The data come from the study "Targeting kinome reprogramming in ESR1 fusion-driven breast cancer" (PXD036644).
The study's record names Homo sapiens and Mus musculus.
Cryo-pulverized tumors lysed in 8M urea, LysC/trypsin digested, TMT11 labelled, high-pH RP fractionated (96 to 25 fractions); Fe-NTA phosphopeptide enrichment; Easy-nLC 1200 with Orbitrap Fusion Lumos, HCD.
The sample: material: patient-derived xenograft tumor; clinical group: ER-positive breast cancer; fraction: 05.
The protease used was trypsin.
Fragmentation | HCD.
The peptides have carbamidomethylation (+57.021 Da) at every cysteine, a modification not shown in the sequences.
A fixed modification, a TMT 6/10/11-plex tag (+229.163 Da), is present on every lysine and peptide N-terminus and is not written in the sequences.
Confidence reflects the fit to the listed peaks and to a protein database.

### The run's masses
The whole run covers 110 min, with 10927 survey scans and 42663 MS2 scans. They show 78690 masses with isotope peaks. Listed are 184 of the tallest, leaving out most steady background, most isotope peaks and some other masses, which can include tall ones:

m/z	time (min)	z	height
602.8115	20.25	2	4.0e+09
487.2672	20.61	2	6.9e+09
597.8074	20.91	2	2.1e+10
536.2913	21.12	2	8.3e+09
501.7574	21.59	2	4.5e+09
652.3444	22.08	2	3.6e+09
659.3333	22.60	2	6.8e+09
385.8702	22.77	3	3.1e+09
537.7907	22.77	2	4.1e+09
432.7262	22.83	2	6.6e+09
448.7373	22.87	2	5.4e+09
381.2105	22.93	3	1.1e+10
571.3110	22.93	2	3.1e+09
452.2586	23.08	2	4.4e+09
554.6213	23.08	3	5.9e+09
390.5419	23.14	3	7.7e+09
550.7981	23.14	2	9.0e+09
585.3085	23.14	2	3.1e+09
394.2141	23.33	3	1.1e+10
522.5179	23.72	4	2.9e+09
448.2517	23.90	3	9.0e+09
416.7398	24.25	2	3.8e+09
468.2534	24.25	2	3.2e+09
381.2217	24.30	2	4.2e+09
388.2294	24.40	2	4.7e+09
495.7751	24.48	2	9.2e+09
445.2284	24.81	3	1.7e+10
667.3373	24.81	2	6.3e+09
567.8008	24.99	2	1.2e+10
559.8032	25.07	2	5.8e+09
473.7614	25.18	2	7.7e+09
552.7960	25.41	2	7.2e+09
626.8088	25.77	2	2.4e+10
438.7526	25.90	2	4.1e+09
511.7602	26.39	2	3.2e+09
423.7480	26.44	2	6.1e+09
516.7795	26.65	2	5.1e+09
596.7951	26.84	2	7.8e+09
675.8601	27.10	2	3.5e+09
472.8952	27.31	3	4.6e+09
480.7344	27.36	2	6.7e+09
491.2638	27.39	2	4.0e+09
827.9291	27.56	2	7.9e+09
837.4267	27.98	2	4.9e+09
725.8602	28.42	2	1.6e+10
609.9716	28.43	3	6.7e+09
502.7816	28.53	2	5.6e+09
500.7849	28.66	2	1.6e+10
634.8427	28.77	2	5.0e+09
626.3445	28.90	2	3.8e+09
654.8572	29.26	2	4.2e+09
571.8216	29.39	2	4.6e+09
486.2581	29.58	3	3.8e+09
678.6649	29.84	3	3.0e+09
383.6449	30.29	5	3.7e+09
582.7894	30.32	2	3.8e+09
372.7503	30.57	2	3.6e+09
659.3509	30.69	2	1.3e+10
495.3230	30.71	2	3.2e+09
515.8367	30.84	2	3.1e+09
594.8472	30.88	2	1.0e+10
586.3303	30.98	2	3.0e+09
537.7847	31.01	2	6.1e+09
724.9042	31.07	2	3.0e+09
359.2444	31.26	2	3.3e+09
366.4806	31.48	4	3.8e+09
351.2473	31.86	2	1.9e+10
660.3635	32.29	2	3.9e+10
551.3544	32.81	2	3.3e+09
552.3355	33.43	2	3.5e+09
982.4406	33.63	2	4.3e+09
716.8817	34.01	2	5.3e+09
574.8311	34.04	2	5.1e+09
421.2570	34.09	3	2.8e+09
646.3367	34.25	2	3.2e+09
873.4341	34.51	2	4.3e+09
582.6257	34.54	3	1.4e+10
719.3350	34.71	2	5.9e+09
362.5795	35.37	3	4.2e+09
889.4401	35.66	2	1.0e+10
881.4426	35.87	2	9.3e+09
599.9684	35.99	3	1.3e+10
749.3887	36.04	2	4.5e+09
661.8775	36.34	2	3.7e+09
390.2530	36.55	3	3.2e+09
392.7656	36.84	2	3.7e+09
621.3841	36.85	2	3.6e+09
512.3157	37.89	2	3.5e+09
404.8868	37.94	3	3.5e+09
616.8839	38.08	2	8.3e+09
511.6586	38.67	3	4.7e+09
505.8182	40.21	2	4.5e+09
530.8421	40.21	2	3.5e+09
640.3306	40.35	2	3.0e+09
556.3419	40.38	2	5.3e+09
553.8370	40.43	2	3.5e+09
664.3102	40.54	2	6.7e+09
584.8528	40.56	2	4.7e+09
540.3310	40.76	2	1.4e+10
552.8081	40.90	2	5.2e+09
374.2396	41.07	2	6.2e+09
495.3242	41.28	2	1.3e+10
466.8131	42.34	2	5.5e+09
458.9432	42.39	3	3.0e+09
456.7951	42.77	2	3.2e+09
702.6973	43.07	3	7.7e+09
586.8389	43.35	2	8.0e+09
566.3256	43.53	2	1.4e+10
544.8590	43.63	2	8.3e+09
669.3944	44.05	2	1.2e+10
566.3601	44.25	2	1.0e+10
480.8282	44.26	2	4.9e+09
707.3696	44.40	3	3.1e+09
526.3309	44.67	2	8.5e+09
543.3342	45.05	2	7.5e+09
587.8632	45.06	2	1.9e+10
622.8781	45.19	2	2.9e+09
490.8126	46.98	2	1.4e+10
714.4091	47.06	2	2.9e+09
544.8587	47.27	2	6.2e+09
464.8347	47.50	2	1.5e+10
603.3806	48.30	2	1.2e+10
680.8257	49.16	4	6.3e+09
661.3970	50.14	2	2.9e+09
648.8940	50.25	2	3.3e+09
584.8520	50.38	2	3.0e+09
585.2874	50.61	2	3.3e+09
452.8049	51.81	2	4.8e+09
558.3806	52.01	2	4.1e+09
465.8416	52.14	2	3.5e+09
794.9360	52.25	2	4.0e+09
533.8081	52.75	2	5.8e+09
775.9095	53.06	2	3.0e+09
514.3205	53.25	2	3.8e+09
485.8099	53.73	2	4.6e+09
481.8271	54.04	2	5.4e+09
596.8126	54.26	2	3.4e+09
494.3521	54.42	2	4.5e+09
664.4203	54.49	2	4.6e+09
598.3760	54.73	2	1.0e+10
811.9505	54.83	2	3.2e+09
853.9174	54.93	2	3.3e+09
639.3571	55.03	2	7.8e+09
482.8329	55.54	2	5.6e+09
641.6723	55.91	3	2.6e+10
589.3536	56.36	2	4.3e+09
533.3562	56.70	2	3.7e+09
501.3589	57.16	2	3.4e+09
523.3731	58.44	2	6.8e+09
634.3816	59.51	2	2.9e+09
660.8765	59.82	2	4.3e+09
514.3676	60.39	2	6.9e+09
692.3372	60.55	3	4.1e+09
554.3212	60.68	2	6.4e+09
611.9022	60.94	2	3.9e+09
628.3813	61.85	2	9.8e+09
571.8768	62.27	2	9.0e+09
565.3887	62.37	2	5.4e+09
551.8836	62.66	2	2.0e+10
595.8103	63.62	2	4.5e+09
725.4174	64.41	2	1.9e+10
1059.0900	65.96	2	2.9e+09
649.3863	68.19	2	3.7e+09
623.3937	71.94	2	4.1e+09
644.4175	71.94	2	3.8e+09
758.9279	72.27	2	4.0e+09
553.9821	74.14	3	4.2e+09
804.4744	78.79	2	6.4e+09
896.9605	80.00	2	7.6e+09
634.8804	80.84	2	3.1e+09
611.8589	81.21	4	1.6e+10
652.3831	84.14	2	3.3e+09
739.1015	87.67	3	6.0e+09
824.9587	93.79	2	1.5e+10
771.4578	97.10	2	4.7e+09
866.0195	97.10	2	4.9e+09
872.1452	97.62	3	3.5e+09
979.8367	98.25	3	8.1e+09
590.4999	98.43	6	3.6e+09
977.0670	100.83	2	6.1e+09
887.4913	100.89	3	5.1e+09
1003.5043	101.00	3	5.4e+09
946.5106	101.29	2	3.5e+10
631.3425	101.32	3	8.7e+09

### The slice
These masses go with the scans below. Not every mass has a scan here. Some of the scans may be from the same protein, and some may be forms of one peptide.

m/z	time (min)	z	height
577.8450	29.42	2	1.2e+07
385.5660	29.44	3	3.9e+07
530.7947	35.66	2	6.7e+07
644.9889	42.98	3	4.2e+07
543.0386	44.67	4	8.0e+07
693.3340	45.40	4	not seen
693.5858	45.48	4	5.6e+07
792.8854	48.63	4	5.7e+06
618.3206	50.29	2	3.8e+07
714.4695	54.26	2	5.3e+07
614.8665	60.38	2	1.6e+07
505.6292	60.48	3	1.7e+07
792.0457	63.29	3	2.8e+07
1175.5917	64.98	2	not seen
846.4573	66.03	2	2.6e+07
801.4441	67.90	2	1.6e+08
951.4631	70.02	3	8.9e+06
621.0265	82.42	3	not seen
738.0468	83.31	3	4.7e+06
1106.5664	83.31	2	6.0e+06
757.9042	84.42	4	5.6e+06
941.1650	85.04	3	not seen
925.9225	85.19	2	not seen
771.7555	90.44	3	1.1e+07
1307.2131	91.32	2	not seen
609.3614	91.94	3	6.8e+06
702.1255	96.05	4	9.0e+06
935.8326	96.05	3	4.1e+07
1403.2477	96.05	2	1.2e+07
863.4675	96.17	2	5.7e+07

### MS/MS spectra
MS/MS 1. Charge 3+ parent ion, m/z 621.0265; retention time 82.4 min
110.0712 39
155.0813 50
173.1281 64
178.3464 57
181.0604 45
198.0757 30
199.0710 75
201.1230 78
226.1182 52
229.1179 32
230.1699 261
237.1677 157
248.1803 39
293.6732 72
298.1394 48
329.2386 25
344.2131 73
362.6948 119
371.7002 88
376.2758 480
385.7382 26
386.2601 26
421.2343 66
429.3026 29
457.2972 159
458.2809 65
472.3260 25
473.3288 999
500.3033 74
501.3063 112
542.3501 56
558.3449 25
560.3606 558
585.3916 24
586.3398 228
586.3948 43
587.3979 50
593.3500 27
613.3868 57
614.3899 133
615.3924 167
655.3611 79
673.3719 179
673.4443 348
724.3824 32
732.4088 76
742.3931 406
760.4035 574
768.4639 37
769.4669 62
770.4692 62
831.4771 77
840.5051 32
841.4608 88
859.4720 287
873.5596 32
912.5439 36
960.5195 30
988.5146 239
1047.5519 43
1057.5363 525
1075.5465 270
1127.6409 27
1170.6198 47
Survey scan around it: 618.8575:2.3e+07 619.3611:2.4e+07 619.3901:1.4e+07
Matched peaks: 376.28 -> y1 +K | 473.33 -> y2 +P | 237.17 -> y2++ | 560.36 -> y3 +S | 673.44 -> y4 +I | 873.56 -> y6 +SI | 344.21 -> b1 +N | 457.30 -> b2 +L | 586.34 -> b3 +E | 673.37 -> b4 +S | 760.40 -> b5 +S | 859.47 -> b6 +V | 988.51 -> b7 +E | 1075.55 -> b8 +S | 542.35 -> y3-H2O | 655.36 -> b4-H2O | 742.39 -> b5-H2O | 841.46 -> b6-H2O | 1057.54 -> b8-H2O | 1170.62 -> b9-H2O | 429.30 -> a2 | 558.34 -> a3 | 732.41 -> a5 | 831.48 -> a6 | 960.52 -> a7 | 1047.55 -> a8 | 173.13 -> internal SI-CO | 201.12 -> internal SI | 229.12 -> internal VE | 230.17 -> whole tag
Call: NLESSVESIISPK
Estimated confidence: 99%

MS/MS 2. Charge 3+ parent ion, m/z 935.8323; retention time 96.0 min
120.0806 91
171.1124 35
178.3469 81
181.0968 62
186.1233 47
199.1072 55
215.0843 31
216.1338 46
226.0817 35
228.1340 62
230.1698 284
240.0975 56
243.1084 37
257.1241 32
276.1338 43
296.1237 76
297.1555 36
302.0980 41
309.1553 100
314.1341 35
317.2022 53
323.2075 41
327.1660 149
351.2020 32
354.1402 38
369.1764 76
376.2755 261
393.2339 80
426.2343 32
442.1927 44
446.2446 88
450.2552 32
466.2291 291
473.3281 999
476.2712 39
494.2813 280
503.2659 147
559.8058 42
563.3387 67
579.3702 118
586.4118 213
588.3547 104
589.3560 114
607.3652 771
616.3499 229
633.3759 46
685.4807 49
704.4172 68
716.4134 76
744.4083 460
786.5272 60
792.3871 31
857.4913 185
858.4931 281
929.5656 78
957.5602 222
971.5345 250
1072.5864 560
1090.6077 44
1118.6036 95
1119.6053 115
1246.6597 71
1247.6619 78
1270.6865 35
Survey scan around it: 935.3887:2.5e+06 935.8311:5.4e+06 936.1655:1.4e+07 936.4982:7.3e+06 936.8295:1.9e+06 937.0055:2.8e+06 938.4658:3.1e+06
Matched peaks: 376.28 -> y1 +K | 473.33 -> y2 +P | 586.41 -> y3 +L | 685.48 -> y4 +V | 786.53 -> y5 +T | 317.20 -> b1 +S | 446.24 -> b2 +E | 503.27 -> b3 +G | 616.35 -> b4 +L | 744.41 -> b5 +Q | 857.49 -> b6 +L | 971.53 -> b7 +N | 1118.60 -> b8 +F | 1246.66 -> b9 +Q | 588.35 -> a4 | 716.41 -> a5 | 1090.61 -> a8 | 302.10 -> internal DDA | 120.08 -> F immonium | 230.17 -> whole tag | 1119.61 -> b8 isotope | 1247.66 -> b9 isotope
Call: SEGLQLNFQQNVDDAMTVLPK
Estimated confidence: 99%

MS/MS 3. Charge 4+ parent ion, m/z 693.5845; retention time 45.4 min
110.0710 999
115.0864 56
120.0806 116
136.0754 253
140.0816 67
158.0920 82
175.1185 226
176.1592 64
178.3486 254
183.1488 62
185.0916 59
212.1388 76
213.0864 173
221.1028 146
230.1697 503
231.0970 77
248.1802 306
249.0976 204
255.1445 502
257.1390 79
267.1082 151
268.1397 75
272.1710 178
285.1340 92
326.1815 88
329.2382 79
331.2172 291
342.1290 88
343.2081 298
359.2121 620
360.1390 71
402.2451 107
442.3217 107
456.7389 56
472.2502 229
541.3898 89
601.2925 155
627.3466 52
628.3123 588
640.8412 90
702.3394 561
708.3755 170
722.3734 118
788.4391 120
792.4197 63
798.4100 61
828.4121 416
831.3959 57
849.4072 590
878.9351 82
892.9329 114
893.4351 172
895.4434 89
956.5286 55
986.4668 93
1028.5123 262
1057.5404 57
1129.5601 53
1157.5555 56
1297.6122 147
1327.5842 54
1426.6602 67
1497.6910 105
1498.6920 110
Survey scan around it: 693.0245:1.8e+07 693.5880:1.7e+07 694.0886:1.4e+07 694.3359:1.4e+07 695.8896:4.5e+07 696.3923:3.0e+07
Matched peaks: 175.12 -> y1 +R | 272.17 -> y2 +P | 343.21 -> y3 +A | 472.25 -> y4 +E | 601.29 -> y5 +E | 702.34 -> y6 +T | 849.41 -> y7 +F | 986.47 -> y8 +H | 1327.58 -> y11 +PDE | 359.21 -> b1 +E | 628.31 -> b4 +PGD | 456.74 -> b6++ +QR | 640.84 -> b10++ | 722.37 -> b11++ +Y | 828.41 -> b13++ +PD | 892.93 -> b14++ +E | 158.09 -> y1-NH3 | 255.14 -> y2-NH3 | 326.18 -> y3-NH3 | 831.40 -> y7-H2O | 895.44 -> b6-NH3 | 331.22 -> a1 | 185.09 -> internal PD-CO | 213.09 -> internal PD | 231.10 -> internal TE | 249.10 -> internal EH-H2O | 257.14 -> internal HF-CO | 267.11 -> internal EH | 285.13 -> internal HF | 342.13 -> internal PDE | 360.14 -> internal TEE | 110.07 -> H immonium | 120.08 -> F immonium | 136.08 -> Y immonium | 230.17 -> whole tag | 893.44 -> b14++ isotope
Call: EPGDQRPLGTYPDEHFTEEAPR isolated at M+1
Estimated confidence: 99%

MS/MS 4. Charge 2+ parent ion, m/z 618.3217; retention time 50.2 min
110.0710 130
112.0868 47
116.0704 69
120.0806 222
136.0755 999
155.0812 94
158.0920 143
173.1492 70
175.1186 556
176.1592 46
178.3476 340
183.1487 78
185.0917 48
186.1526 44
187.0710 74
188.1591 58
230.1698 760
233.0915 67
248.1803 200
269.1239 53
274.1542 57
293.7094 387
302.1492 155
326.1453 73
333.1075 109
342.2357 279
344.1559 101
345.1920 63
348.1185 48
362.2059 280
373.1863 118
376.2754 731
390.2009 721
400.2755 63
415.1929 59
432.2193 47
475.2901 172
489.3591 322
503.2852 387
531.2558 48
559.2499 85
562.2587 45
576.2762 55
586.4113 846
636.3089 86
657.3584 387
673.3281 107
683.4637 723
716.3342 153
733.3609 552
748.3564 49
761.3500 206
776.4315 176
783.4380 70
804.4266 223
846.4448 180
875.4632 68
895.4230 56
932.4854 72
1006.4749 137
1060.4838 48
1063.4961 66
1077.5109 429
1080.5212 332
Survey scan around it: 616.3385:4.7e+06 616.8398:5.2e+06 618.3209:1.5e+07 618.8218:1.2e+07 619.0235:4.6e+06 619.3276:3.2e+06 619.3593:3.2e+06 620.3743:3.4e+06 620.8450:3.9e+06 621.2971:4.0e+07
Matched peaks: 175.12 -> y1 +R | 432.22 -> y4 +AGE | 636.31 -> y6 +GF | 733.36 -> y7 +P | 846.44 -> y8 +L | 390.20 -> b1 +C | 503.29 -> b2 +L | 657.36 -> b4 +PG | 804.43 -> b5 +F | 875.46 -> b6 +A | 932.49 -> b7 +G | 158.09 -> y1-NH3 | 344.16 -> y3-NH3 | 415.19 -> y4-NH3 | 562.26 -> y5-NH3 | 716.33 -> y7-NH3 | 362.21 -> a1 | 475.29 -> a2 | 776.43 -> a5 | 302.15 -> internal PGF | 373.19 -> internal PGFA | 559.25 -> internal PGFAGE | 112.09 -> R-NH3 immonium | 120.08 -> F immonium | 230.17 -> whole tag
Call: CLPGFAGER
Estimated confidence: 99%

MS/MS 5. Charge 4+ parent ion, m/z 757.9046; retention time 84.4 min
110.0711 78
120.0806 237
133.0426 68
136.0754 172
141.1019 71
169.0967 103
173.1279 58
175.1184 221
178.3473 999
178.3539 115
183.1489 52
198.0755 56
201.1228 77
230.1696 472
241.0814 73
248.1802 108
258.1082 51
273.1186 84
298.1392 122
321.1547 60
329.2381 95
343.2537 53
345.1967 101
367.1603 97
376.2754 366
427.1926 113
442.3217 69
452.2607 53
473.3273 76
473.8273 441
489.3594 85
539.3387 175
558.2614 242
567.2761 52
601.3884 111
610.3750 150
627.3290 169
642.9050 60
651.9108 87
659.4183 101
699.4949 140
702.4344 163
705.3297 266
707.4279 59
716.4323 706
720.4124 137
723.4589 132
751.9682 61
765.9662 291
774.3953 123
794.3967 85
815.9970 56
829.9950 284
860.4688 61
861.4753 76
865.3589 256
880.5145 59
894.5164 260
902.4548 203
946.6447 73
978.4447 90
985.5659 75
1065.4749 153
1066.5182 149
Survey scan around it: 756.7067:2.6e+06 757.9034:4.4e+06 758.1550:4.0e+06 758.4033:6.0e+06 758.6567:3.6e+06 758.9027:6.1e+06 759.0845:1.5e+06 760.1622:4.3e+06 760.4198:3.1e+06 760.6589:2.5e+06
Matched peaks: 175.12 -> y1 +R | 329.24 -> b1 +V | 442.32 -> b2 +L | 946.64 -> b4 +FK | 473.83 -> b4++ | 601.39 -> b7++ +PGT | 651.91 -> b8++ +T | 716.43 -> b9++ +E | 765.97 -> b10++ +V | 830.00 -> b11++ +Q | 894.52 -> b12++ +E | 642.91 -> b8-H2O++ | 707.43 -> b9-H2O++ | 120.08 -> F immonium | 133.04 -> C(cam) immonium | 136.08 -> Y immonium | 230.17 -> whole tag
Call: VLFKPGTTEVQELALCYGGM[Oxidation]ANR
Estimated confidence: 90%
Apparently also in the isolation window: DPANFQYPAESVLAYK [z=3] - 376.28 -> y1 | 539.34 -> y2 | 610.38 -> y3 | 627.33 -> b4 | 723.46 -> y4 | 774.40 -> b5 | 902.45 -> b6

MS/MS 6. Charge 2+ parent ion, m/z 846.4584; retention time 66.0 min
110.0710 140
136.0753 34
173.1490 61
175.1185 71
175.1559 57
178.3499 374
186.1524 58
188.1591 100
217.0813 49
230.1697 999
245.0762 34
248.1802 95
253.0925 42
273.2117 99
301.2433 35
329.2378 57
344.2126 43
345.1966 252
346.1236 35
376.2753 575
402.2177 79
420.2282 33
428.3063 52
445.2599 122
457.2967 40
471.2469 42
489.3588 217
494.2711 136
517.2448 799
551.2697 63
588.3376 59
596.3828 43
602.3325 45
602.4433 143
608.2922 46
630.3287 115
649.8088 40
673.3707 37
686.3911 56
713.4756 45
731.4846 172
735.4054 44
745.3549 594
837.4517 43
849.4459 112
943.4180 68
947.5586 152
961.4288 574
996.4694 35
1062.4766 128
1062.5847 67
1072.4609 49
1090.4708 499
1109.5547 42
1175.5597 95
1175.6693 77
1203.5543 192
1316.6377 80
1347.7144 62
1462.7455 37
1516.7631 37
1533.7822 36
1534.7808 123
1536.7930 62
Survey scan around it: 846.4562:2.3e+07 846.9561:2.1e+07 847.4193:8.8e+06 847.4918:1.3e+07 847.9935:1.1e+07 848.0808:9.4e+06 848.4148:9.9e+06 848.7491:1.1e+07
Matched peaks: 376.28 -> y1 +K | 489.36 -> y2 +L | 602.44 -> y3 +L | 731.48 -> y4 +E | 947.56 -> y6 +TD | 1062.58 -> y7 +D | 1175.67 -> y8 +L | 588.34 -> y8++ | 1347.71 -> y10 +GD | 345.20 -> b1 +D | 402.22 -> b2 +G | 517.24 -> b3 +D | 630.33 -> b4 +L | 745.35 -> b5 +D | 961.43 -> b7 +TD | 1090.47 -> b8 +E | 1203.55 -> b9 +L | 1316.64 -> b10 +L | 713.48 -> y4-H2O | 943.42 -> b7-H2O | 1072.46 -> b8-H2O | 602.33 -> a4 | 1062.48 -> a8 | 1175.56 -> a9 | 837.45 -> precursor-H2O++ | 217.08 -> internal DT | 245.08 -> internal DE | 346.12 -> internal TDE | 471.25 -> internal DELL | 230.17 -> whole tag
Call: DGDLDTDELLK
Estimated confidence: 99%
Apparently also in the isolation window: VVCFNHDNTLLATGGTDGYVR [z=3] - 175.12 -> y1 | 428.31 -> b2 | 494.27 -> y4 | 735.41 -> b4 | 849.45 -> b5 | 996.47 -> y10 | 1109.55 -> y11

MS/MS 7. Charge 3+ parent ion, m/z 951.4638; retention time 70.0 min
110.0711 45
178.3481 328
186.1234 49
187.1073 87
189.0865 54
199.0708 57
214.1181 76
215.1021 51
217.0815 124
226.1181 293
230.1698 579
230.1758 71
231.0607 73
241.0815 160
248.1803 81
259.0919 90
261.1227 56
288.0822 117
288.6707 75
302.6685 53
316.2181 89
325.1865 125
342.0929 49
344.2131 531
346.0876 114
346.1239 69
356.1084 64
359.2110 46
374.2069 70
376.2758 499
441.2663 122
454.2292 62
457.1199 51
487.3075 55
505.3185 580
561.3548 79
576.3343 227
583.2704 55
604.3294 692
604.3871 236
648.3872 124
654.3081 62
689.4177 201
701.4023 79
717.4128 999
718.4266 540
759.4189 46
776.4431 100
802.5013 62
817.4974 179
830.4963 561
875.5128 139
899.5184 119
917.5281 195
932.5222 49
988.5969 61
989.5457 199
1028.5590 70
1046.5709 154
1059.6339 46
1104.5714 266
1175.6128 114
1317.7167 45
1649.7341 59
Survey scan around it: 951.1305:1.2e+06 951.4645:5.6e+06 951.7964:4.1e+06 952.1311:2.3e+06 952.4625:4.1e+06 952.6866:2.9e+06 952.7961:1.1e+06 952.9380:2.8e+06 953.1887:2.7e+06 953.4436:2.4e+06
Matched peaks: 376.28 -> y1 +K | 505.32 -> y2 +E | 604.39 -> y3 +V | 718.43 -> y4 +N | 817.50 -> y5 +V | 932.52 -> y6 +D | 989.55 -> y7 +G | 1104.57 -> y8 +D | 344.21 -> b1 +N | 441.27 -> b2 +P | 604.33 -> b3 +Y | 717.41 -> b4 +L | 830.50 -> b5 +L | 917.53 -> b6 +S | 1046.57 -> b7 +E | 1175.61 -> b8 +E | 1649.73 -> b12 | 487.31 -> y2-H2O | 701.40 -> y4-NH3 | 899.52 -> b6-H2O | 1028.56 -> b7-H2O | 316.22 -> a1 | 576.33 -> a3 | 689.42 -> a4 | 802.50 -> a5 | 186.12 -> internal VN-CO | 187.11 -> internal DV-CO | 189.09 -> internal SE-CO | 199.07 -> internal SE-H2O | 214.12 -> internal VN | 215.10 -> internal DV | 217.08 -> internal SE | 231.06 -> internal DD | 241.08 -> internal EE-H2O | 259.09 -> internal EE | 261.12 -> internal PY | 288.08 -> internal DGD | 346.09 -> internal DDD | 346.12 -> internal SEE | 374.21 -> internal PYL | 230.17 -> whole tag
Call: NPYLLSEEEDDDVDGDVNVEK
Estimated confidence: 99%

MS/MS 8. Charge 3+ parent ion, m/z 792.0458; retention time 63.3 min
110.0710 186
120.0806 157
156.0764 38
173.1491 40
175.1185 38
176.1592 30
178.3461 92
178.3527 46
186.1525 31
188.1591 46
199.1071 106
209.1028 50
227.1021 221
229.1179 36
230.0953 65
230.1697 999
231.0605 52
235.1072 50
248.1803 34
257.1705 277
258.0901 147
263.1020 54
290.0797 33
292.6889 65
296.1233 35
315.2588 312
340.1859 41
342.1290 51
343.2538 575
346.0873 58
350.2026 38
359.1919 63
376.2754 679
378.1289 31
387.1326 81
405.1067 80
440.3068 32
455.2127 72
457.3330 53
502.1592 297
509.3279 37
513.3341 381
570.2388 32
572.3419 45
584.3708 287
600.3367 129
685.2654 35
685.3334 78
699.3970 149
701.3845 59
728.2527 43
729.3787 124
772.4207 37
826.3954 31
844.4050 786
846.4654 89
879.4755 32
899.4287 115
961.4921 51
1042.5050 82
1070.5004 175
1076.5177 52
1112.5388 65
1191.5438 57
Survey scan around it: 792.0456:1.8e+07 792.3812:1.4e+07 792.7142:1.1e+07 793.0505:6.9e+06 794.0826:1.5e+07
Matched peaks: 376.28 -> y1 +K | 513.33 -> y2 +H | 257.17 -> y2++ | 584.37 -> y3 +A | 292.69 -> y3++ | 699.40 -> y4 +D | 350.20 -> y4++ | 846.47 -> y5 +F | 961.49 -> y6 +D | 1076.52 -> y7 +D | 1191.54 -> y8 +D | 343.25 -> b1 +L | 440.31 -> b2 +P | 600.34 -> b3 +C | 729.38 -> b4 +E | 844.41 -> b5 +D | 1070.50 -> b7 +PE | 826.40 -> b5-H2O | 315.26 -> a1 | 572.34 -> a3 | 701.38 -> a4 | 1042.51 -> a7 | 199.11 -> internal PE-CO | 209.10 -> internal AH | 227.10 -> internal PE | 229.12 -> internal LD | 230.10 -> internal PC-CO | 231.06 -> internal DD | 235.11 -> internal DF-CO | 258.09 -> internal PC | 263.10 -> internal DF | 290.08 -> internal CE | 340.19 -> internal PEL | 342.13 -> internal EDP | 346.09 -> internal DDD | 378.13 -> internal DDF | 387.13 -> internal PCE | 405.11 -> internal CED | 455.21 -> internal DPEL | 502.16 -> internal PCED | 570.24 -> internal PELDD | 685.27 -> internal PELDDD | 728.25 -> internal PCEDPE | 110.07 -> H immonium | 120.08 -> F immonium | 230.17 -> whole tag
Call: LPCEDPELDDDFDAHK
Estimated confidence: 99%

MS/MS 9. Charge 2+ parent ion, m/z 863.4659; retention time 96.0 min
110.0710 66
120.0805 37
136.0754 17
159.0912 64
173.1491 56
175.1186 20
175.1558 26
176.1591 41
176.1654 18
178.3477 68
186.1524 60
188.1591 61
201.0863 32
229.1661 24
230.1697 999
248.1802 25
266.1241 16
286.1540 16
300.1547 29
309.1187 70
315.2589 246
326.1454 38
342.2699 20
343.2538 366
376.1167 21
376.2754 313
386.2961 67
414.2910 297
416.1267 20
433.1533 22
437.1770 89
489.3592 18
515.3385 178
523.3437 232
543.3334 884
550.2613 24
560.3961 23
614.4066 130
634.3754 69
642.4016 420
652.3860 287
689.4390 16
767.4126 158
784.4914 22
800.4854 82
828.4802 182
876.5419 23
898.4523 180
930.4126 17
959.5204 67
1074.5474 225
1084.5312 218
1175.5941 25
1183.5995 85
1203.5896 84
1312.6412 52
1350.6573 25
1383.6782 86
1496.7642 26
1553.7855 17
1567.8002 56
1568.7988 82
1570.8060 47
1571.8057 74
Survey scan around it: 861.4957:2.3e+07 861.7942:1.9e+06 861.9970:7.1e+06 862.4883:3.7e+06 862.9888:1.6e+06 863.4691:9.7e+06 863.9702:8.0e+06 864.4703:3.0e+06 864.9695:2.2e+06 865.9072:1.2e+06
Matched peaks: 376.28 -> y1 +K | 523.34 -> y2 +F | 652.39 -> y3 +E | 767.41 -> y4 +D | 898.45 -> y5 +M | 1084.53 -> y6 +W | 1183.60 -> y7 +V | 1312.64 -> y8 +E | 1383.68 -> y9 +A | 343.25 -> b1 +L | 414.29 -> b2 +A | 543.33 -> b3 +E | 642.40 -> b4 +V | 828.48 -> b5 +W | 959.52 -> b6 +M | 1074.55 -> b7 +D | 1203.59 -> b8 +E | 1350.66 -> b9 +F | 634.38 -> y3-H2O | 315.26 -> a1 | 386.30 -> a2 | 515.34 -> a3 | 614.41 -> a4 | 800.49 -> a5 | 1175.59 -> a8 | 201.09 -> internal AE | 286.15 -> internal VW | 300.15 -> internal AEV | 376.12 -> internal MDE | 433.15 -> internal WMD | 120.08 -> F immonium | 159.09 -> W immonium | 230.17 -> whole tag
Call: LAEVWMDEFK
Estimated confidence: 99%

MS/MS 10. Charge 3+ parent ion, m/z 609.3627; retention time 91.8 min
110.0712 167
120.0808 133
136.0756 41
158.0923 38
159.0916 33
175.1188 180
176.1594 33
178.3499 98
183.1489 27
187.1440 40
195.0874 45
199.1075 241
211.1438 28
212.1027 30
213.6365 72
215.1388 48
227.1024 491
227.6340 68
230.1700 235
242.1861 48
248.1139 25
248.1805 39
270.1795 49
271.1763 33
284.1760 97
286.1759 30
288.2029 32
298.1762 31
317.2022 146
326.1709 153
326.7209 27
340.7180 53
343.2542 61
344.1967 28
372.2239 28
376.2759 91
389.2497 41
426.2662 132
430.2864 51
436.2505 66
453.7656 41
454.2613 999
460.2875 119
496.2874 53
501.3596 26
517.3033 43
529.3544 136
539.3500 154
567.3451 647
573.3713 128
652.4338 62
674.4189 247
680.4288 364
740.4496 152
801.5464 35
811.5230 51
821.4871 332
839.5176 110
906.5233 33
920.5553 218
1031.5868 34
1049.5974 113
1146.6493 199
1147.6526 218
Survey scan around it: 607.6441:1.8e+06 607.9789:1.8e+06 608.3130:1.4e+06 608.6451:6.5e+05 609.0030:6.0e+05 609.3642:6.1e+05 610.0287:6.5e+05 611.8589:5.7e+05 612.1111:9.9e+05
Matched peaks: 175.12 -> y1 +R | 288.20 -> y2 +L | 389.25 -> y3 +T | 460.29 -> y4 +A | 573.37 -> y5 +L | 674.42 -> y6 +T | 821.49 -> y7 +F | 920.56 -> y8 +V | 1049.60 -> y9 +E | 1146.65 -> y10 +P | 317.20 -> b1 +S | 454.26 -> b2 +H | 227.63 -> b2++ | 567.35 -> b3 +L | 284.18 -> b3++ | 680.43 -> b4 +L | 340.72 -> b4++ | 906.52 -> b6 +PE | 453.77 -> b6++ | 158.09 -> y1-NH3 | 271.18 -> y2-NH3 | 372.22 -> y3-NH3 | 1031.59 -> y9-H2O | 436.25 -> b2-H2O | 426.27 -> a2 | 539.35 -> a3 | 652.43 -> a4 | 183.15 -> internal LP-CO | 187.14 -> internal TL-CO | 199.11 -> internal PE-CO | 211.14 -> internal LP | 215.14 -> internal TL | 227.10 -> internal PE | 286.18 -> internal TLA | 326.17 -> internal PEV | 110.07 -> H immonium | 120.08 -> F immonium | 230.17 -> whole tag | 1147.65 -> y10 isotope
Call: SHLLPEVFTLATLR
Estimated confidence: 99%

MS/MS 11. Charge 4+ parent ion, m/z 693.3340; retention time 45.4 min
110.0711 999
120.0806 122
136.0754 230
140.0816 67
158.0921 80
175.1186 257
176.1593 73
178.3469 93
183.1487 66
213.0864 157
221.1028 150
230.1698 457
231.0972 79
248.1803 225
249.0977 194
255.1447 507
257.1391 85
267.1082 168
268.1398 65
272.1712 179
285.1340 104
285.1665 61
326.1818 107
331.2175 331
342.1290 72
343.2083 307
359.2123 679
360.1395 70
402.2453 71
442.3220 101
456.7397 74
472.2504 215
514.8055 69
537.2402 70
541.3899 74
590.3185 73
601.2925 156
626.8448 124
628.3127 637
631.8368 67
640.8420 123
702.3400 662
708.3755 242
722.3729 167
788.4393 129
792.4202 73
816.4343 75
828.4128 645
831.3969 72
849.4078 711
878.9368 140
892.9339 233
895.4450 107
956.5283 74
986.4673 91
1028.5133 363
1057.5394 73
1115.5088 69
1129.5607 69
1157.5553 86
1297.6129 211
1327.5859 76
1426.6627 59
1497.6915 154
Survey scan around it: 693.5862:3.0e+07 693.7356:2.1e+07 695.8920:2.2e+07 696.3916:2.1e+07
Matched peaks: 175.12 -> y1 +R | 272.17 -> y2 +P | 343.21 -> y3 +A | 472.25 -> y4 +E | 601.29 -> y5 +E | 702.34 -> y6 +T | 849.41 -> y7 +F | 986.47 -> y8 +H | 1115.51 -> y9 +E | 1327.59 -> y11 +PD | 359.21 -> b1 +E | 628.31 -> b4 +PGD | 456.74 -> b6++ +QR | 590.32 -> b9++ +PLG | 640.84 -> b10++ +T | 722.37 -> b11++ +Y | 828.41 -> b13++ +PD | 892.93 -> b14++ +E | 158.09 -> y1-NH3 | 255.14 -> y2-NH3 | 326.18 -> y3-NH3 | 831.40 -> y7-H2O | 895.45 -> b6-NH3 | 631.84 -> b10-H2O++ | 331.22 -> a1 | 213.09 -> internal PD | 231.10 -> internal TE | 249.10 -> internal EH-H2O | 257.14 -> internal HF-CO | 267.11 -> internal EH | 285.13 -> internal HF | 285.17 -> internal QR | 342.13 -> internal PDE | 360.14 -> internal TEE | 110.07 -> H immonium | 120.08 -> F immonium | 136.08 -> Y immonium | 230.17 -> whole tag
Call: EPGDQRPLGTYPDEHFTEEAPR
Estimated confidence: 99%

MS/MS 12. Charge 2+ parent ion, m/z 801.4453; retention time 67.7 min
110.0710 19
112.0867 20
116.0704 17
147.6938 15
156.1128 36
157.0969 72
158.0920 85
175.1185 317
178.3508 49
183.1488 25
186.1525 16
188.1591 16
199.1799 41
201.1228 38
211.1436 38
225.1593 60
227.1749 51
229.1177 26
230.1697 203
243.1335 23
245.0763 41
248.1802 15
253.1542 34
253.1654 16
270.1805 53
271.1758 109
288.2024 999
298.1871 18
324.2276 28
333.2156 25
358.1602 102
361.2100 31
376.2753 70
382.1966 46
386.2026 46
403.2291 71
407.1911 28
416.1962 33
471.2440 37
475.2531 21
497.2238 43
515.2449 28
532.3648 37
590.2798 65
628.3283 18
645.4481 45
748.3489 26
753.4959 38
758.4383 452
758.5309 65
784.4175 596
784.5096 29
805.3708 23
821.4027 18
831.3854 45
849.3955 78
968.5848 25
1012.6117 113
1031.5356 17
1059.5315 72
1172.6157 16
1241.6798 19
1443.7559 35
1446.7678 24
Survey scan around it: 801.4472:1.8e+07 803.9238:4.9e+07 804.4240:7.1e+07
Matched peaks: 175.12 -> y1 +R | 753.50 -> y7 | 1012.61 -> y10 +GTT | 1241.68 -> y12 +ND | 361.21 -> b1 +M | 475.25 -> b2 +N | 590.28 -> b3 +D | 748.35 -> b5 +GT | 849.40 -> b6 +T | 1059.53 -> b8 +PL | 1172.62 -> b9 +I | 158.09 -> y1-NH3 | 831.39 -> b6-H2O | 333.22 -> a1 | 821.40 -> a6 | 1031.54 -> a8 | 112.09 -> R-NH3 immonium | 230.17 -> whole tag
Call: MNDGTTPLILAAR
Estimated confidence: 99%

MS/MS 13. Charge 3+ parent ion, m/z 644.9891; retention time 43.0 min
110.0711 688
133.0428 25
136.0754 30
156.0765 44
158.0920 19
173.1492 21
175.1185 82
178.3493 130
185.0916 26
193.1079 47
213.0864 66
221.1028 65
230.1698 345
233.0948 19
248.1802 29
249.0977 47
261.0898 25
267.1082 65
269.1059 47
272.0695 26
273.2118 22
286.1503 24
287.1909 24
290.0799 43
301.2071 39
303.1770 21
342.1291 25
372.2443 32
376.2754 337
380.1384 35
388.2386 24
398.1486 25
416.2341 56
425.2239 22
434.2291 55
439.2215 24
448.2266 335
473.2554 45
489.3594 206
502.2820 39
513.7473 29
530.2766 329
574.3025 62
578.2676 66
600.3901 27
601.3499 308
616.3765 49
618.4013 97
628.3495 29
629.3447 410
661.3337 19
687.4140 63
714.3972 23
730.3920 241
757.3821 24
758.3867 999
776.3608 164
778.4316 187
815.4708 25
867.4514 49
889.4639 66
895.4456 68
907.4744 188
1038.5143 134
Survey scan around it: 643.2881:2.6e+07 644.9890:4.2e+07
Matched peaks: 376.28 -> y1 +K | 489.36 -> y2 +I | 618.40 -> y3 +E | 778.43 -> y4 +C | 907.47 -> y5 +E | 1038.51 -> y6 +M | 287.19 -> b1 +G | 416.23 -> b2 +E | 473.26 -> b3 +G | 530.28 -> b4 +G | 629.34 -> b5 +V | 758.39 -> b6 +E | 895.45 -> b7 +H | 448.23 -> b7++ | 513.75 -> b8++ +M | 578.27 -> b9++ +E | 600.39 -> y3-H2O | 889.46 -> y5-H2O | 439.22 -> b7-H2O++ | 388.24 -> a2 | 502.28 -> a4 | 601.35 -> a5 | 730.39 -> a6 | 867.45 -> a7 | 233.09 -> internal ME-CO | 249.10 -> internal EH-H2O | 261.09 -> internal ME | 267.11 -> internal EH | 269.11 -> internal HM | 272.07 -> internal EC-H2O | 290.08 -> internal EC | 380.14 -> internal EHM-H2O | 398.15 -> internal EHM | 110.07 -> H immonium | 133.04 -> C(cam) immonium | 230.17 -> whole tag
Call: GEGGVEHMECEIK
Estimated confidence: 99%

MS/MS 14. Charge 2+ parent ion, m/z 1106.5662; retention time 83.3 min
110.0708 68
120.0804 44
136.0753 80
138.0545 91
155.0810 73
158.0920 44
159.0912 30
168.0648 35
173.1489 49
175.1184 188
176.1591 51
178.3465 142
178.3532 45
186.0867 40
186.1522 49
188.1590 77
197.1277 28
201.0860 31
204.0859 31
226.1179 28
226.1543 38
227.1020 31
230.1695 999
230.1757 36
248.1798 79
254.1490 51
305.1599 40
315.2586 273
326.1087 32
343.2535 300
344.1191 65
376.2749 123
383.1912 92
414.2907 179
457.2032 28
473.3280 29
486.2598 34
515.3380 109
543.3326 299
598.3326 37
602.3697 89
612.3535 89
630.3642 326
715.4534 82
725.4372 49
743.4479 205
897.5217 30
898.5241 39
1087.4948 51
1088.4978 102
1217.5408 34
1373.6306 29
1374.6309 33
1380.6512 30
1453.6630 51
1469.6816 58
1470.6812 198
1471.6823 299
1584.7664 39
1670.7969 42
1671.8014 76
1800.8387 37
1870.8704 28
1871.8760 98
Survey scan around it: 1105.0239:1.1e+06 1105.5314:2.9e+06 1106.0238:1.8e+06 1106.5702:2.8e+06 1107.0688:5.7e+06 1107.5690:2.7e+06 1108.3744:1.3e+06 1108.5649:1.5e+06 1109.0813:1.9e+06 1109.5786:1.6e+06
Matched peaks: 175.12 -> y1 +R | 598.33 -> y4 +YLF | 1087.49 -> y8 | 1469.68 -> y12 | 343.25 -> b1 +I | 414.29 -> b2 +A | 543.33 -> b3 +E | 630.36 -> b4 +S | 743.45 -> b5 +L | 897.52 -> b7 +PG | 158.09 -> y1-NH3 | 305.16 -> y2-NH3 | 612.35 -> b4-H2O | 725.44 -> b5-H2O | 315.26 -> a1 | 515.34 -> a3 | 602.37 -> a4 | 715.45 -> a5 | 254.15 -> internal PGV | 383.19 -> internal PGVE | 120.08 -> F immonium | 136.08 -> Y immonium | 230.17 -> whole tag
Call: IAESLPGVESCQNYLFR
Estimated confidence: 99%

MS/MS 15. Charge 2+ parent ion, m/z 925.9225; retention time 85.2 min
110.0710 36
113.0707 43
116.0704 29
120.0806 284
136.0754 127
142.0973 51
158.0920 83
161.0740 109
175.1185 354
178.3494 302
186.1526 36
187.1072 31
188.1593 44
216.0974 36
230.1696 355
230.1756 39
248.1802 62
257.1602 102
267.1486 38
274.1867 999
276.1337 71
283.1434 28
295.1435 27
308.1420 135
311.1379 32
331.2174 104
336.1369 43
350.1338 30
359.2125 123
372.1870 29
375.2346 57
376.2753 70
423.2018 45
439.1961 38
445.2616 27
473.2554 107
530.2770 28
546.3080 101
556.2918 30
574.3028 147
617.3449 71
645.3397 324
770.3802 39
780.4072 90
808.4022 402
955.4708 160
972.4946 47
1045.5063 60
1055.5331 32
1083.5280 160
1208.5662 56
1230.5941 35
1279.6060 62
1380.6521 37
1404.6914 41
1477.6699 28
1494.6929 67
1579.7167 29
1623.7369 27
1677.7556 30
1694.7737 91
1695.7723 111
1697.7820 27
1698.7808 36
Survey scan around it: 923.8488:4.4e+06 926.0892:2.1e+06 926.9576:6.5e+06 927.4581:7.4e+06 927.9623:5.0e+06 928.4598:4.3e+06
Matched peaks: none
Call: no confident match

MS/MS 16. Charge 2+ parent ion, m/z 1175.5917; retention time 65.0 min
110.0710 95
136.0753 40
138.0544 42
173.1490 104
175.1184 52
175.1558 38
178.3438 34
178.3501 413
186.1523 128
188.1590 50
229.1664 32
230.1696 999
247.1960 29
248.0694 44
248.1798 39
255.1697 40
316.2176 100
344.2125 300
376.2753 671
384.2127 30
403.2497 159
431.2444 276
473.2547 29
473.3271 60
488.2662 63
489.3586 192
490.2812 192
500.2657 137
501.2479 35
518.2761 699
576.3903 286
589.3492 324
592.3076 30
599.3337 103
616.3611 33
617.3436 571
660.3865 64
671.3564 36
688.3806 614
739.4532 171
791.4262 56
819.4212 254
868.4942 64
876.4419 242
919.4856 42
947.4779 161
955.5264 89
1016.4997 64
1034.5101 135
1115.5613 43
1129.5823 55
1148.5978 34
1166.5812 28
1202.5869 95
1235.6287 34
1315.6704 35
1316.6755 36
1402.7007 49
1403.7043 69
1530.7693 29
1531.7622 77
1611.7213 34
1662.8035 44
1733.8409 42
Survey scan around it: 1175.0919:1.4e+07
Matched peaks: 376.28 -> y1 +K | 489.36 -> y2 +L | 576.39 -> y3 +S | 739.45 -> y4 +Y | 868.49 -> y5 +E | 955.53 -> y6 +S | 1115.56 -> y7 +C | 1202.59 -> y8 +S | 1315.67 -> y9 +L | 1402.70 -> y10 +S | 1530.77 -> y12 +GA | 344.21 -> b1 +N | 431.24 -> b2 +S | 518.28 -> b3 +S | 617.34 -> b4 +V | 688.38 -> b5 +A | 819.42 -> b6 +M | 876.44 -> b7 +G | 947.48 -> b8 +A | 1034.51 -> b9 +S | 500.27 -> b3-H2O | 501.25 -> b3-NH3 | 599.33 -> b4-H2O | 671.36 -> b5-NH3 | 1016.50 -> b9-H2O | 1129.58 -> b10-H2O | 316.22 -> a1 | 403.25 -> a2 | 490.28 -> a3 | 589.35 -> a4 | 660.39 -> a5 | 791.43 -> a6 | 919.49 -> a8 | 1166.58 -> precursor-NH3++ | 248.07 -> internal SC | 136.08 -> Y immonium | 230.17 -> whole tag | 1316.68 -> y9 isotope | 1403.70 -> y10 isotope | 1531.76 -> y12 isotope
Call: NSSVAMGASLSCSEYSLK isolated at M+1
Estimated confidence: 99%

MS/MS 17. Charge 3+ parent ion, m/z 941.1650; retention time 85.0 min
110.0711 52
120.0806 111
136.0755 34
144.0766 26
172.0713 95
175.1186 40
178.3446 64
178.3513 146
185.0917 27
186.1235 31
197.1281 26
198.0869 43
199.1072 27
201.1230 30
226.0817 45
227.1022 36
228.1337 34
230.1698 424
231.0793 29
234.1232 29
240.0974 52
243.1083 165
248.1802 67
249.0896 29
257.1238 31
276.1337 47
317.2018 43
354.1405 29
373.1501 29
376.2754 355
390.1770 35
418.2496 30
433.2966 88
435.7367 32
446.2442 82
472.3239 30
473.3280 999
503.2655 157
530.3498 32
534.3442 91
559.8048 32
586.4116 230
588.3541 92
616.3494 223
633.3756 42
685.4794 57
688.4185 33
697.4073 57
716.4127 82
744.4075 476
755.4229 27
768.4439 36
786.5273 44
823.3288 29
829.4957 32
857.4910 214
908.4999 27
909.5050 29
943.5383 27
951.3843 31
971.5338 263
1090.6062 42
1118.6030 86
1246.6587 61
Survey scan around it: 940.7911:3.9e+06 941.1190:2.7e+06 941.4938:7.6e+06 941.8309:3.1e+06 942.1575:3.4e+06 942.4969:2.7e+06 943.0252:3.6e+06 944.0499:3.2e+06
Relative to scan 2, this peptide measures about 16.00 Da heavier. Recurring here: that scan's b7, b8, b9, y1, y2, y3, y4 and y5.
Matched peaks: 376.28 -> y1 +K | 473.33 -> y2 +P | 586.41 -> y3 +L | 685.48 -> y4 +V | 786.53 -> y5 +T | 317.20 -> b1 +S | 446.24 -> b2 +E | 503.27 -> b3 +G | 616.35 -> b4 +L | 744.41 -> b5 +Q | 857.49 -> b6 +L | 971.53 -> b7 +N | 1118.60 -> b8 +F | 1246.66 -> b9 +Q | 418.25 -> a2 | 588.35 -> a4 | 716.41 -> a5 | 829.50 -> a6 | 943.54 -> a7 | 1090.61 -> a8 | 201.12 -> internal TV | 228.13 -> internal LN | 231.08 -> internal M[Oxidation]T-H2O | 243.11 -> internal QN | 249.09 -> internal M[Oxidation]T | 257.12 -> internal QQ | 276.13 -> internal FQ | 390.18 -> internal NFQ | 120.08 -> F immonium | 230.17 -> whole tag
Call: SEGLQLNFQQNVDDAM[Oxidation]TVLPK
Estimated confidence: 99%

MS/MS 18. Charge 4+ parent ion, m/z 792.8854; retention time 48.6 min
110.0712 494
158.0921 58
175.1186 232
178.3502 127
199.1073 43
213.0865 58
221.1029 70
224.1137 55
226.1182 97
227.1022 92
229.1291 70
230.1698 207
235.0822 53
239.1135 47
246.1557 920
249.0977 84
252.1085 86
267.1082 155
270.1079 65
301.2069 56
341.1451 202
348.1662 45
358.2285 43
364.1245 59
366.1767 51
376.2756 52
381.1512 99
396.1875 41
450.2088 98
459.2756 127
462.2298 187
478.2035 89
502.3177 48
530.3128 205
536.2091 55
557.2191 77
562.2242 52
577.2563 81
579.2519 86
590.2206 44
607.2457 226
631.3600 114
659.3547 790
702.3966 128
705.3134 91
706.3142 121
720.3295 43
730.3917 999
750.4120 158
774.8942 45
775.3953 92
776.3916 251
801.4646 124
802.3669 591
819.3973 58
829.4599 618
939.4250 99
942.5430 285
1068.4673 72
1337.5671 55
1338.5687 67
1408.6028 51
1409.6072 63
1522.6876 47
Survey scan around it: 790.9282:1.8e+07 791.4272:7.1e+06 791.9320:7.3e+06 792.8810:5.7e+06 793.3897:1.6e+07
Matched peaks: 175.12 -> y1 +R | 246.16 -> y2 +A | 462.23 -> y4 +TD | 577.26 -> y5 +D | 705.31 -> y6 +Q | 802.37 -> y7 +P | 939.43 -> y8 +H | 1068.47 -> y9 +E | 1337.57 -> y12 +GPD | 1408.60 -> y13 +A | 301.21 -> b1 +A | 358.23 -> b2 +G | 459.28 -> b3 +T | 530.31 -> b4 +A | 659.35 -> b5 +E | 730.39 -> b6 +A | 829.46 -> b7 +V | 942.54 -> b8 +I | 774.89 -> b13++ | 158.09 -> y1-NH3 | 229.13 -> y2-NH3 | 502.32 -> a4 | 631.36 -> a5 | 702.40 -> a6 | 801.46 -> a7 | 199.11 -> internal PE-CO | 213.09 -> internal PD | 224.11 -> internal NH-CO | 226.12 -> internal PQ | 227.10 -> internal PE | 239.11 -> internal HE-CO | 249.10 -> internal HE-H2O | 252.11 -> internal NH | 267.11 -> internal HE | 270.11 -> internal GPD | 341.15 -> internal PEN | 348.17 -> internal HEV-H2O | 366.18 -> internal HEV | 381.15 -> internal ENH | 478.20 -> internal PENH | 557.22 -> internal PQDTD | 607.25 -> internal PENHE | 706.31 -> internal PENHEV | 110.07 -> H immonium | 230.17 -> whole tag | 1338.57 -> y12 isotope | 1409.61 -> y13 isotope
Call: AGTAEAVIPENHEVLAGPDEHPQDTDAR
Estimated confidence: 99%

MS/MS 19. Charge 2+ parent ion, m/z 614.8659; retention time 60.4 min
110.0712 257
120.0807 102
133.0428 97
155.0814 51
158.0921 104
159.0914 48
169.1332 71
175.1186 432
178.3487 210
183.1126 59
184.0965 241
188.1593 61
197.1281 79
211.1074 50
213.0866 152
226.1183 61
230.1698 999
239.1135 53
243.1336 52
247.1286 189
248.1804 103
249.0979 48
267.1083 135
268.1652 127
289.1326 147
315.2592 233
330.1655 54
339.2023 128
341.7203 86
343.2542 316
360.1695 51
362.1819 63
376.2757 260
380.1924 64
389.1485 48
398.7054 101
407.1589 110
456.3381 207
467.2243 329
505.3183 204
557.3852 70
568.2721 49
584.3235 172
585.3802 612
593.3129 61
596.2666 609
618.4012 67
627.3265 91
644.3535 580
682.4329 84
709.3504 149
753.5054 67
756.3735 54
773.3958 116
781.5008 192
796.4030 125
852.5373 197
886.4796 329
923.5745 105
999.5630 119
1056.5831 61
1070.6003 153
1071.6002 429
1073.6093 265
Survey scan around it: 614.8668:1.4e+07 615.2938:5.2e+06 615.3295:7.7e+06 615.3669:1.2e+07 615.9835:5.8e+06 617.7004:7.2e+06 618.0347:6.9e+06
Matched peaks: 175.12 -> y1 +R | 644.35 -> y6 | 773.40 -> y7 +E | 886.48 -> y8 +I | 343.25 -> b1 +I | 456.34 -> b2 +I | 585.38 -> b3 +E | 682.43 -> b4 +P | 781.50 -> b5 +V | 852.54 -> b6 +A | 923.57 -> b7 +A | 158.09 -> y1-NH3 | 289.13 -> y2-NH3 | 360.17 -> y3-NH3 | 627.33 -> y6-NH3 | 756.37 -> y7-NH3 | 315.26 -> a1 | 557.39 -> a3 | 753.51 -> a5 | 268.17 -> internal PVA | 339.20 -> internal PVAA | 230.17 -> whole tag
Call: IIEPVAAMR
Estimated confidence: 99%

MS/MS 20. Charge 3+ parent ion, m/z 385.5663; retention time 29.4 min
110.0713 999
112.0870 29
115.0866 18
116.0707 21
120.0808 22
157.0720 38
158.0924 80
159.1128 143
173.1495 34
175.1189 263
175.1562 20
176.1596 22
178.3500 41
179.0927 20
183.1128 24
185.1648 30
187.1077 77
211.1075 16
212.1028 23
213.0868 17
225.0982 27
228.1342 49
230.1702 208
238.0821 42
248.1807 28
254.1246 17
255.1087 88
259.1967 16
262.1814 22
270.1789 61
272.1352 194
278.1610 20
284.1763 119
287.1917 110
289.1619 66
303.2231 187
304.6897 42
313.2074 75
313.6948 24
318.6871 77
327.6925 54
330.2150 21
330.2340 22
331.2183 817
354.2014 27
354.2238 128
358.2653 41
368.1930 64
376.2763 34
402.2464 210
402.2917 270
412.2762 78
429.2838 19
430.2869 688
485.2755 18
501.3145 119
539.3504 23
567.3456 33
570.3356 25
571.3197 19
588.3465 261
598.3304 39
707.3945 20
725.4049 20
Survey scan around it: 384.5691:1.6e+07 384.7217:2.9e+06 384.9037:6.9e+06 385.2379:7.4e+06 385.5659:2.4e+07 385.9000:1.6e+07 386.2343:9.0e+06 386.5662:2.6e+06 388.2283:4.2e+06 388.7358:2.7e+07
Matched peaks: 175.12 -> y1 +R | 289.16 -> y2 +N | 402.25 -> y3 +I | 501.31 -> y4 +V | 588.35 -> y5 +S | 725.40 -> y6 +H | 331.22 -> b1 +T | 430.29 -> b2 +V | 567.35 -> b3 +H | 284.18 -> b3++ | 327.69 -> b4++ +S | 158.09 -> y1-NH3 | 272.14 -> y2-NH3 | 570.34 -> y5-H2O | 571.32 -> y5-NH3 | 707.39 -> y6-H2O | 354.20 -> y6-H2O++ | 412.28 -> b2-H2O | 318.69 -> b4-H2O++ | 303.22 -> a1 | 402.29 -> a2 | 539.35 -> a3 | 159.11 -> internal SV-CO | 187.11 -> internal SV | 225.10 -> internal HS | 228.13 -> internal IN | 110.07 -> H immonium | 112.09 -> R-NH3 immonium | 230.17 -> whole tag
Call: TVHSVINR
Estimated confidence: 90%
Next best: TVHSVLNR 10%
The I/L forms fit the peaks equally well.

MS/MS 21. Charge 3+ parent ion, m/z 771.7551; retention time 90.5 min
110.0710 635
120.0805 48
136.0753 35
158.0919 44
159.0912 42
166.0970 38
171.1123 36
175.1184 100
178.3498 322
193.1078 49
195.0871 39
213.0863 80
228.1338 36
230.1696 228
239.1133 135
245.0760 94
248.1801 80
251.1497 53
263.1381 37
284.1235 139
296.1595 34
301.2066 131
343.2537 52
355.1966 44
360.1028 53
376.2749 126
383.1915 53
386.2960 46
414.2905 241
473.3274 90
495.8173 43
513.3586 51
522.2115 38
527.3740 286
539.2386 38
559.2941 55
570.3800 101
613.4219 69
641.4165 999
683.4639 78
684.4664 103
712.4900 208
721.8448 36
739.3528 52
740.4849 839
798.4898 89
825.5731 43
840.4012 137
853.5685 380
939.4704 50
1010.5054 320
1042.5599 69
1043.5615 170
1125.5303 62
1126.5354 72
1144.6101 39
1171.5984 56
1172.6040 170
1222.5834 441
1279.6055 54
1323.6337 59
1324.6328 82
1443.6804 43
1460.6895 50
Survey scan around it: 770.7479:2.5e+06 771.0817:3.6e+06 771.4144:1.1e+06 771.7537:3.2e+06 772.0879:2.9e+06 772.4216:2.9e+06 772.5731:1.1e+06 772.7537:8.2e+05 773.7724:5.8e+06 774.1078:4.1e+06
Matched peaks: 175.12 -> y1 +R | 539.24 -> y4 +CFG | 739.35 -> y6 +SL | 840.40 -> y7 +T | 939.47 -> y8 +V | 1010.51 -> y9 +A | 1125.53 -> y10 +D | 1222.58 -> y11 +P | 1323.63 -> y12 +T | 1460.69 -> y13 +H | 301.21 -> b1 +A | 414.29 -> b2 +L | 527.37 -> b3 +L | 641.42 -> b4 +N | 740.48 -> b5 +V | 853.57 -> b6 +I | 495.82 -> b7++ +H | 158.09 -> y1-NH3 | 522.21 -> y4-NH3 | 721.84 -> y13-H2O++ | 386.30 -> a2 | 613.42 -> a4 | 712.49 -> a5 | 825.57 -> a6 | 171.11 -> internal AV | 213.09 -> internal PD | 228.13 -> internal LN | 239.11 -> internal HT | 251.15 -> internal IH | 284.12 -> internal PDA | 383.19 -> internal PDAV | 110.07 -> H immonium | 120.08 -> F immonium | 230.17 -> whole tag | 1126.54 -> y10 isotope | 1324.63 -> y12 isotope
Call: ALLNVIHTPDAVTSLCFGR
Estimated confidence: 99%

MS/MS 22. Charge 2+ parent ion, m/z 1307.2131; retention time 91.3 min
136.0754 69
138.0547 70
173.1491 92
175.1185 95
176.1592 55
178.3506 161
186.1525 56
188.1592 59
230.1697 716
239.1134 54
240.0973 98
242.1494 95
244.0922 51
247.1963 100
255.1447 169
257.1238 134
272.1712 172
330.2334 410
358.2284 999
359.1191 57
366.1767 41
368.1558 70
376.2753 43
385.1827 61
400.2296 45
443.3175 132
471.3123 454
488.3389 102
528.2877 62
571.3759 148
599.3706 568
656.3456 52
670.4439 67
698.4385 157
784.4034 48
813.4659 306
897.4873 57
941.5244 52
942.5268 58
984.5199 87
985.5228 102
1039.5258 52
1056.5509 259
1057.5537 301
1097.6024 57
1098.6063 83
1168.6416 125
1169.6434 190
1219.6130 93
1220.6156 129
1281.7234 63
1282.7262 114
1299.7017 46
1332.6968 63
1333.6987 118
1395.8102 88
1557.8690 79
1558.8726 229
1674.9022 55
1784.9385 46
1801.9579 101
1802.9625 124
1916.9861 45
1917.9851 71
Matched peaks: 175.12 -> y1 +R | 272.17 -> y2 +P | 400.23 -> y3 +Q | 528.29 -> y4 +Q | 656.35 -> y5 +Q | 784.40 -> y6 +Q | 897.49 -> y7 +L | 984.52 -> y8 +S | 1097.60 -> y9 +L | 1168.64 -> y10 +A | 1281.72 -> y11 +I | 1557.87 -> y13 +YL | 358.23 -> b1 +Q | 471.31 -> b2 +L | 599.37 -> b3 +Q | 698.44 -> b4 +V | 813.47 -> b5 +D | 941.52 -> b6 +Q | 1056.55 -> b7 +D | 1219.61 -> b8 +Y | 1332.70 -> b9 +L | 255.14 -> y2-NH3 | 1039.53 -> b7-NH3 | 330.23 -> a1 | 443.32 -> a2 | 571.38 -> a3 | 670.44 -> a4 | 242.15 -> internal LQ | 244.09 -> internal DQ | 257.12 -> internal QQ | 359.12 -> internal DQD | 385.18 -> internal QQQ | 136.08 -> Y immonium | 230.17 -> whole tag | 942.53 -> b6 isotope | 985.52 -> y8 isotope | 1057.55 -> b7 isotope | 1220.62 -> b8 isotope
Call: QLQVDQDYLIALSLQQQQPR
Estimated confidence: 99%

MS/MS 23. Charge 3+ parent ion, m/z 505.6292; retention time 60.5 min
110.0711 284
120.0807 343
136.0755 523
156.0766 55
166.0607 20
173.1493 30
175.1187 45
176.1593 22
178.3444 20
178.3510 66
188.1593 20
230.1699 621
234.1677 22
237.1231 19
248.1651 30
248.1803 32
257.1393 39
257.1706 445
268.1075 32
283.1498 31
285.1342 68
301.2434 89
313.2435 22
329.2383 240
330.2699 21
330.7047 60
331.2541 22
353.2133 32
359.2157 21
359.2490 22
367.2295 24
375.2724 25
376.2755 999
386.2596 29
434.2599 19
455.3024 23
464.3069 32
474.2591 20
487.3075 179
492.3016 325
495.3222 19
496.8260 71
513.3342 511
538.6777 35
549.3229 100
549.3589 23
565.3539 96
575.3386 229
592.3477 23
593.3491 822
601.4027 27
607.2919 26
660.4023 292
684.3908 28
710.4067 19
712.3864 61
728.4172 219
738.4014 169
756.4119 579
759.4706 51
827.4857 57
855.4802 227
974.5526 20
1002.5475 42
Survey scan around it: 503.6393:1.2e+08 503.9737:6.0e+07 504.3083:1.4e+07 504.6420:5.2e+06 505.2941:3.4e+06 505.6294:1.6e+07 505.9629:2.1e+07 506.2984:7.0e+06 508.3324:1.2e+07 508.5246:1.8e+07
Matched peaks: 376.28 -> y1 +K | 513.33 -> y2 +H | 257.17 -> y2++ | 660.40 -> y3 +F | 330.70 -> y3++ | 759.47 -> y4 +V | 329.24 -> b1 +V | 492.30 -> b2 +Y | 593.35 -> b3 +T | 756.41 -> b4 +Y | 855.48 -> b5 +V | 1002.55 -> b6 +F | 359.25 -> y1-NH3 | 495.32 -> y2-H2O | 575.34 -> b3-H2O | 738.40 -> b4-H2O | 301.24 -> a1 | 464.31 -> a2 | 565.35 -> a3 | 728.42 -> a4 | 827.49 -> a5 | 974.55 -> a6 | 257.14 -> internal FH-CO | 285.13 -> internal FH | 110.07 -> H immonium | 120.08 -> F immonium | 136.08 -> Y immonium | 230.17 -> whole tag
Call: VYTYVFHK
Estimated confidence: 99%

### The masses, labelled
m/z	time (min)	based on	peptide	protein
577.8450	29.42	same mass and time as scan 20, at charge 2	TVHSVINR	GALNT1 (or a close relative)
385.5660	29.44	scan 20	TVHSVINR	GALNT1 (or a close relative)
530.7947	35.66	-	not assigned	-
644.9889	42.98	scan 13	GEGGVEHMECEIK	KMT2D
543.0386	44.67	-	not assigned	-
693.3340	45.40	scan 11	EPGDQRPLGTYPDEHFTEEAPR	ALOX15B
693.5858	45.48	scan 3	EPGDQRPLGTYPDEHFTEEAPR isolated at M+1	ALOX15B
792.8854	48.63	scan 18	AGTAEAVIPENHEVLAGPDEHPQDTDAR	MINDY1
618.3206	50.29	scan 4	CLPGFAGER	NOTCH2
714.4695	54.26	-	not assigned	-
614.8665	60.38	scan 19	IIEPVAAMR	KMT2D
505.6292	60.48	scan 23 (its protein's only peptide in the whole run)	VYTYVFHK	WDR19 (rests on one peptide)
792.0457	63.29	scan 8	LPCEDPELDDDFDAHK	KMT2D
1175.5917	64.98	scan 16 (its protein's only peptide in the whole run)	NSSVAMGASLSCSEYSLK isolated at M+1	CUTC (rests on one peptide)
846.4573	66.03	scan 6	DGDLDTDELLK	KMT2D
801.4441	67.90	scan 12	MNDGTTPLILAAR	NOTCH2
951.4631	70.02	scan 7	NPYLLSEEEDDDVDGDVNVEK	NEMF
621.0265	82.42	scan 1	NLESSVESIISPK	RAD21
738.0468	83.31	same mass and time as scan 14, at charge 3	IAESLPGVESCQNYLFR	KMT2D
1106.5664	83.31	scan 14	IAESLPGVESCQNYLFR	KMT2D
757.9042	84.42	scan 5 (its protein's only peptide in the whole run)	VLFKPGTTEVQELALCYGGM[Oxidation]ANR	XDH (rests on one peptide)
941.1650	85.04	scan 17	SEGLQLNFQQNVDDAM[Oxidation]TVLPK	MINDY1
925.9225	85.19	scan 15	not assigned	-
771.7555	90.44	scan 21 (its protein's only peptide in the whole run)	ALLNVIHTPDAVTSLCFGR	BBS1 (rests on one peptide)
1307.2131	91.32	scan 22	QLQVDQDYLIALSLQQQQPR	MINDY1
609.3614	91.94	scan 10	SHLLPEVFTLATLR	ALOX15B
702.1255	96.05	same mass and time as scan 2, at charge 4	SEGLQLNFQQNVDDAMTVLPK	MINDY1
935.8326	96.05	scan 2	SEGLQLNFQQNVDDAMTVLPK	MINDY1
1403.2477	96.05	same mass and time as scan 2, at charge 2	SEGLQLNFQQNVDDAMTVLPK	MINDY1
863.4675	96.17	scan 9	LAEVWMDEFK	GALNT1 (or a close relative)

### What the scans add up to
- Scans 2, 17, 18 and 22: 3 peptides of Ubiquitin carboxyl-terminal hydrolase MINDY-1 (MINDY1, Q8N5J2). These scans cover residues 14-41, 183-203 and 386-405 of its 469 residues.
- Scans 3, 10 and 11: 2 peptides of Polyunsaturated fatty acid lipoxygenase ALOX15B (ALOX15B, O15296). These scans cover residues 377-390 and 613-634 of its 676 residues.
- Scans 4 and 12: 2 peptides of Neurogenic locus notch homolog protein 2 (NOTCH2, Q04721). These scans cover residues 1252-1260 and 1941-1953 of its 2471 residues.
- Scans 6, 8, 13, 14 and 19: 5 peptides of Histone-lysine N-methyltransferase 2D (KMT2D, O14686). These scans cover residues 1642-1665, 2986-3001, 5267-5275 and 5304-5320 of its 5537 residues.
- Scans 9 and 20: 2 peptides of Polypeptide N-acetylgalactosaminyltransferase 1 (GALNT1, Q10472). These scans cover residues 135-142 and 369-378 of its 559 residues. Each could also come from a close relative.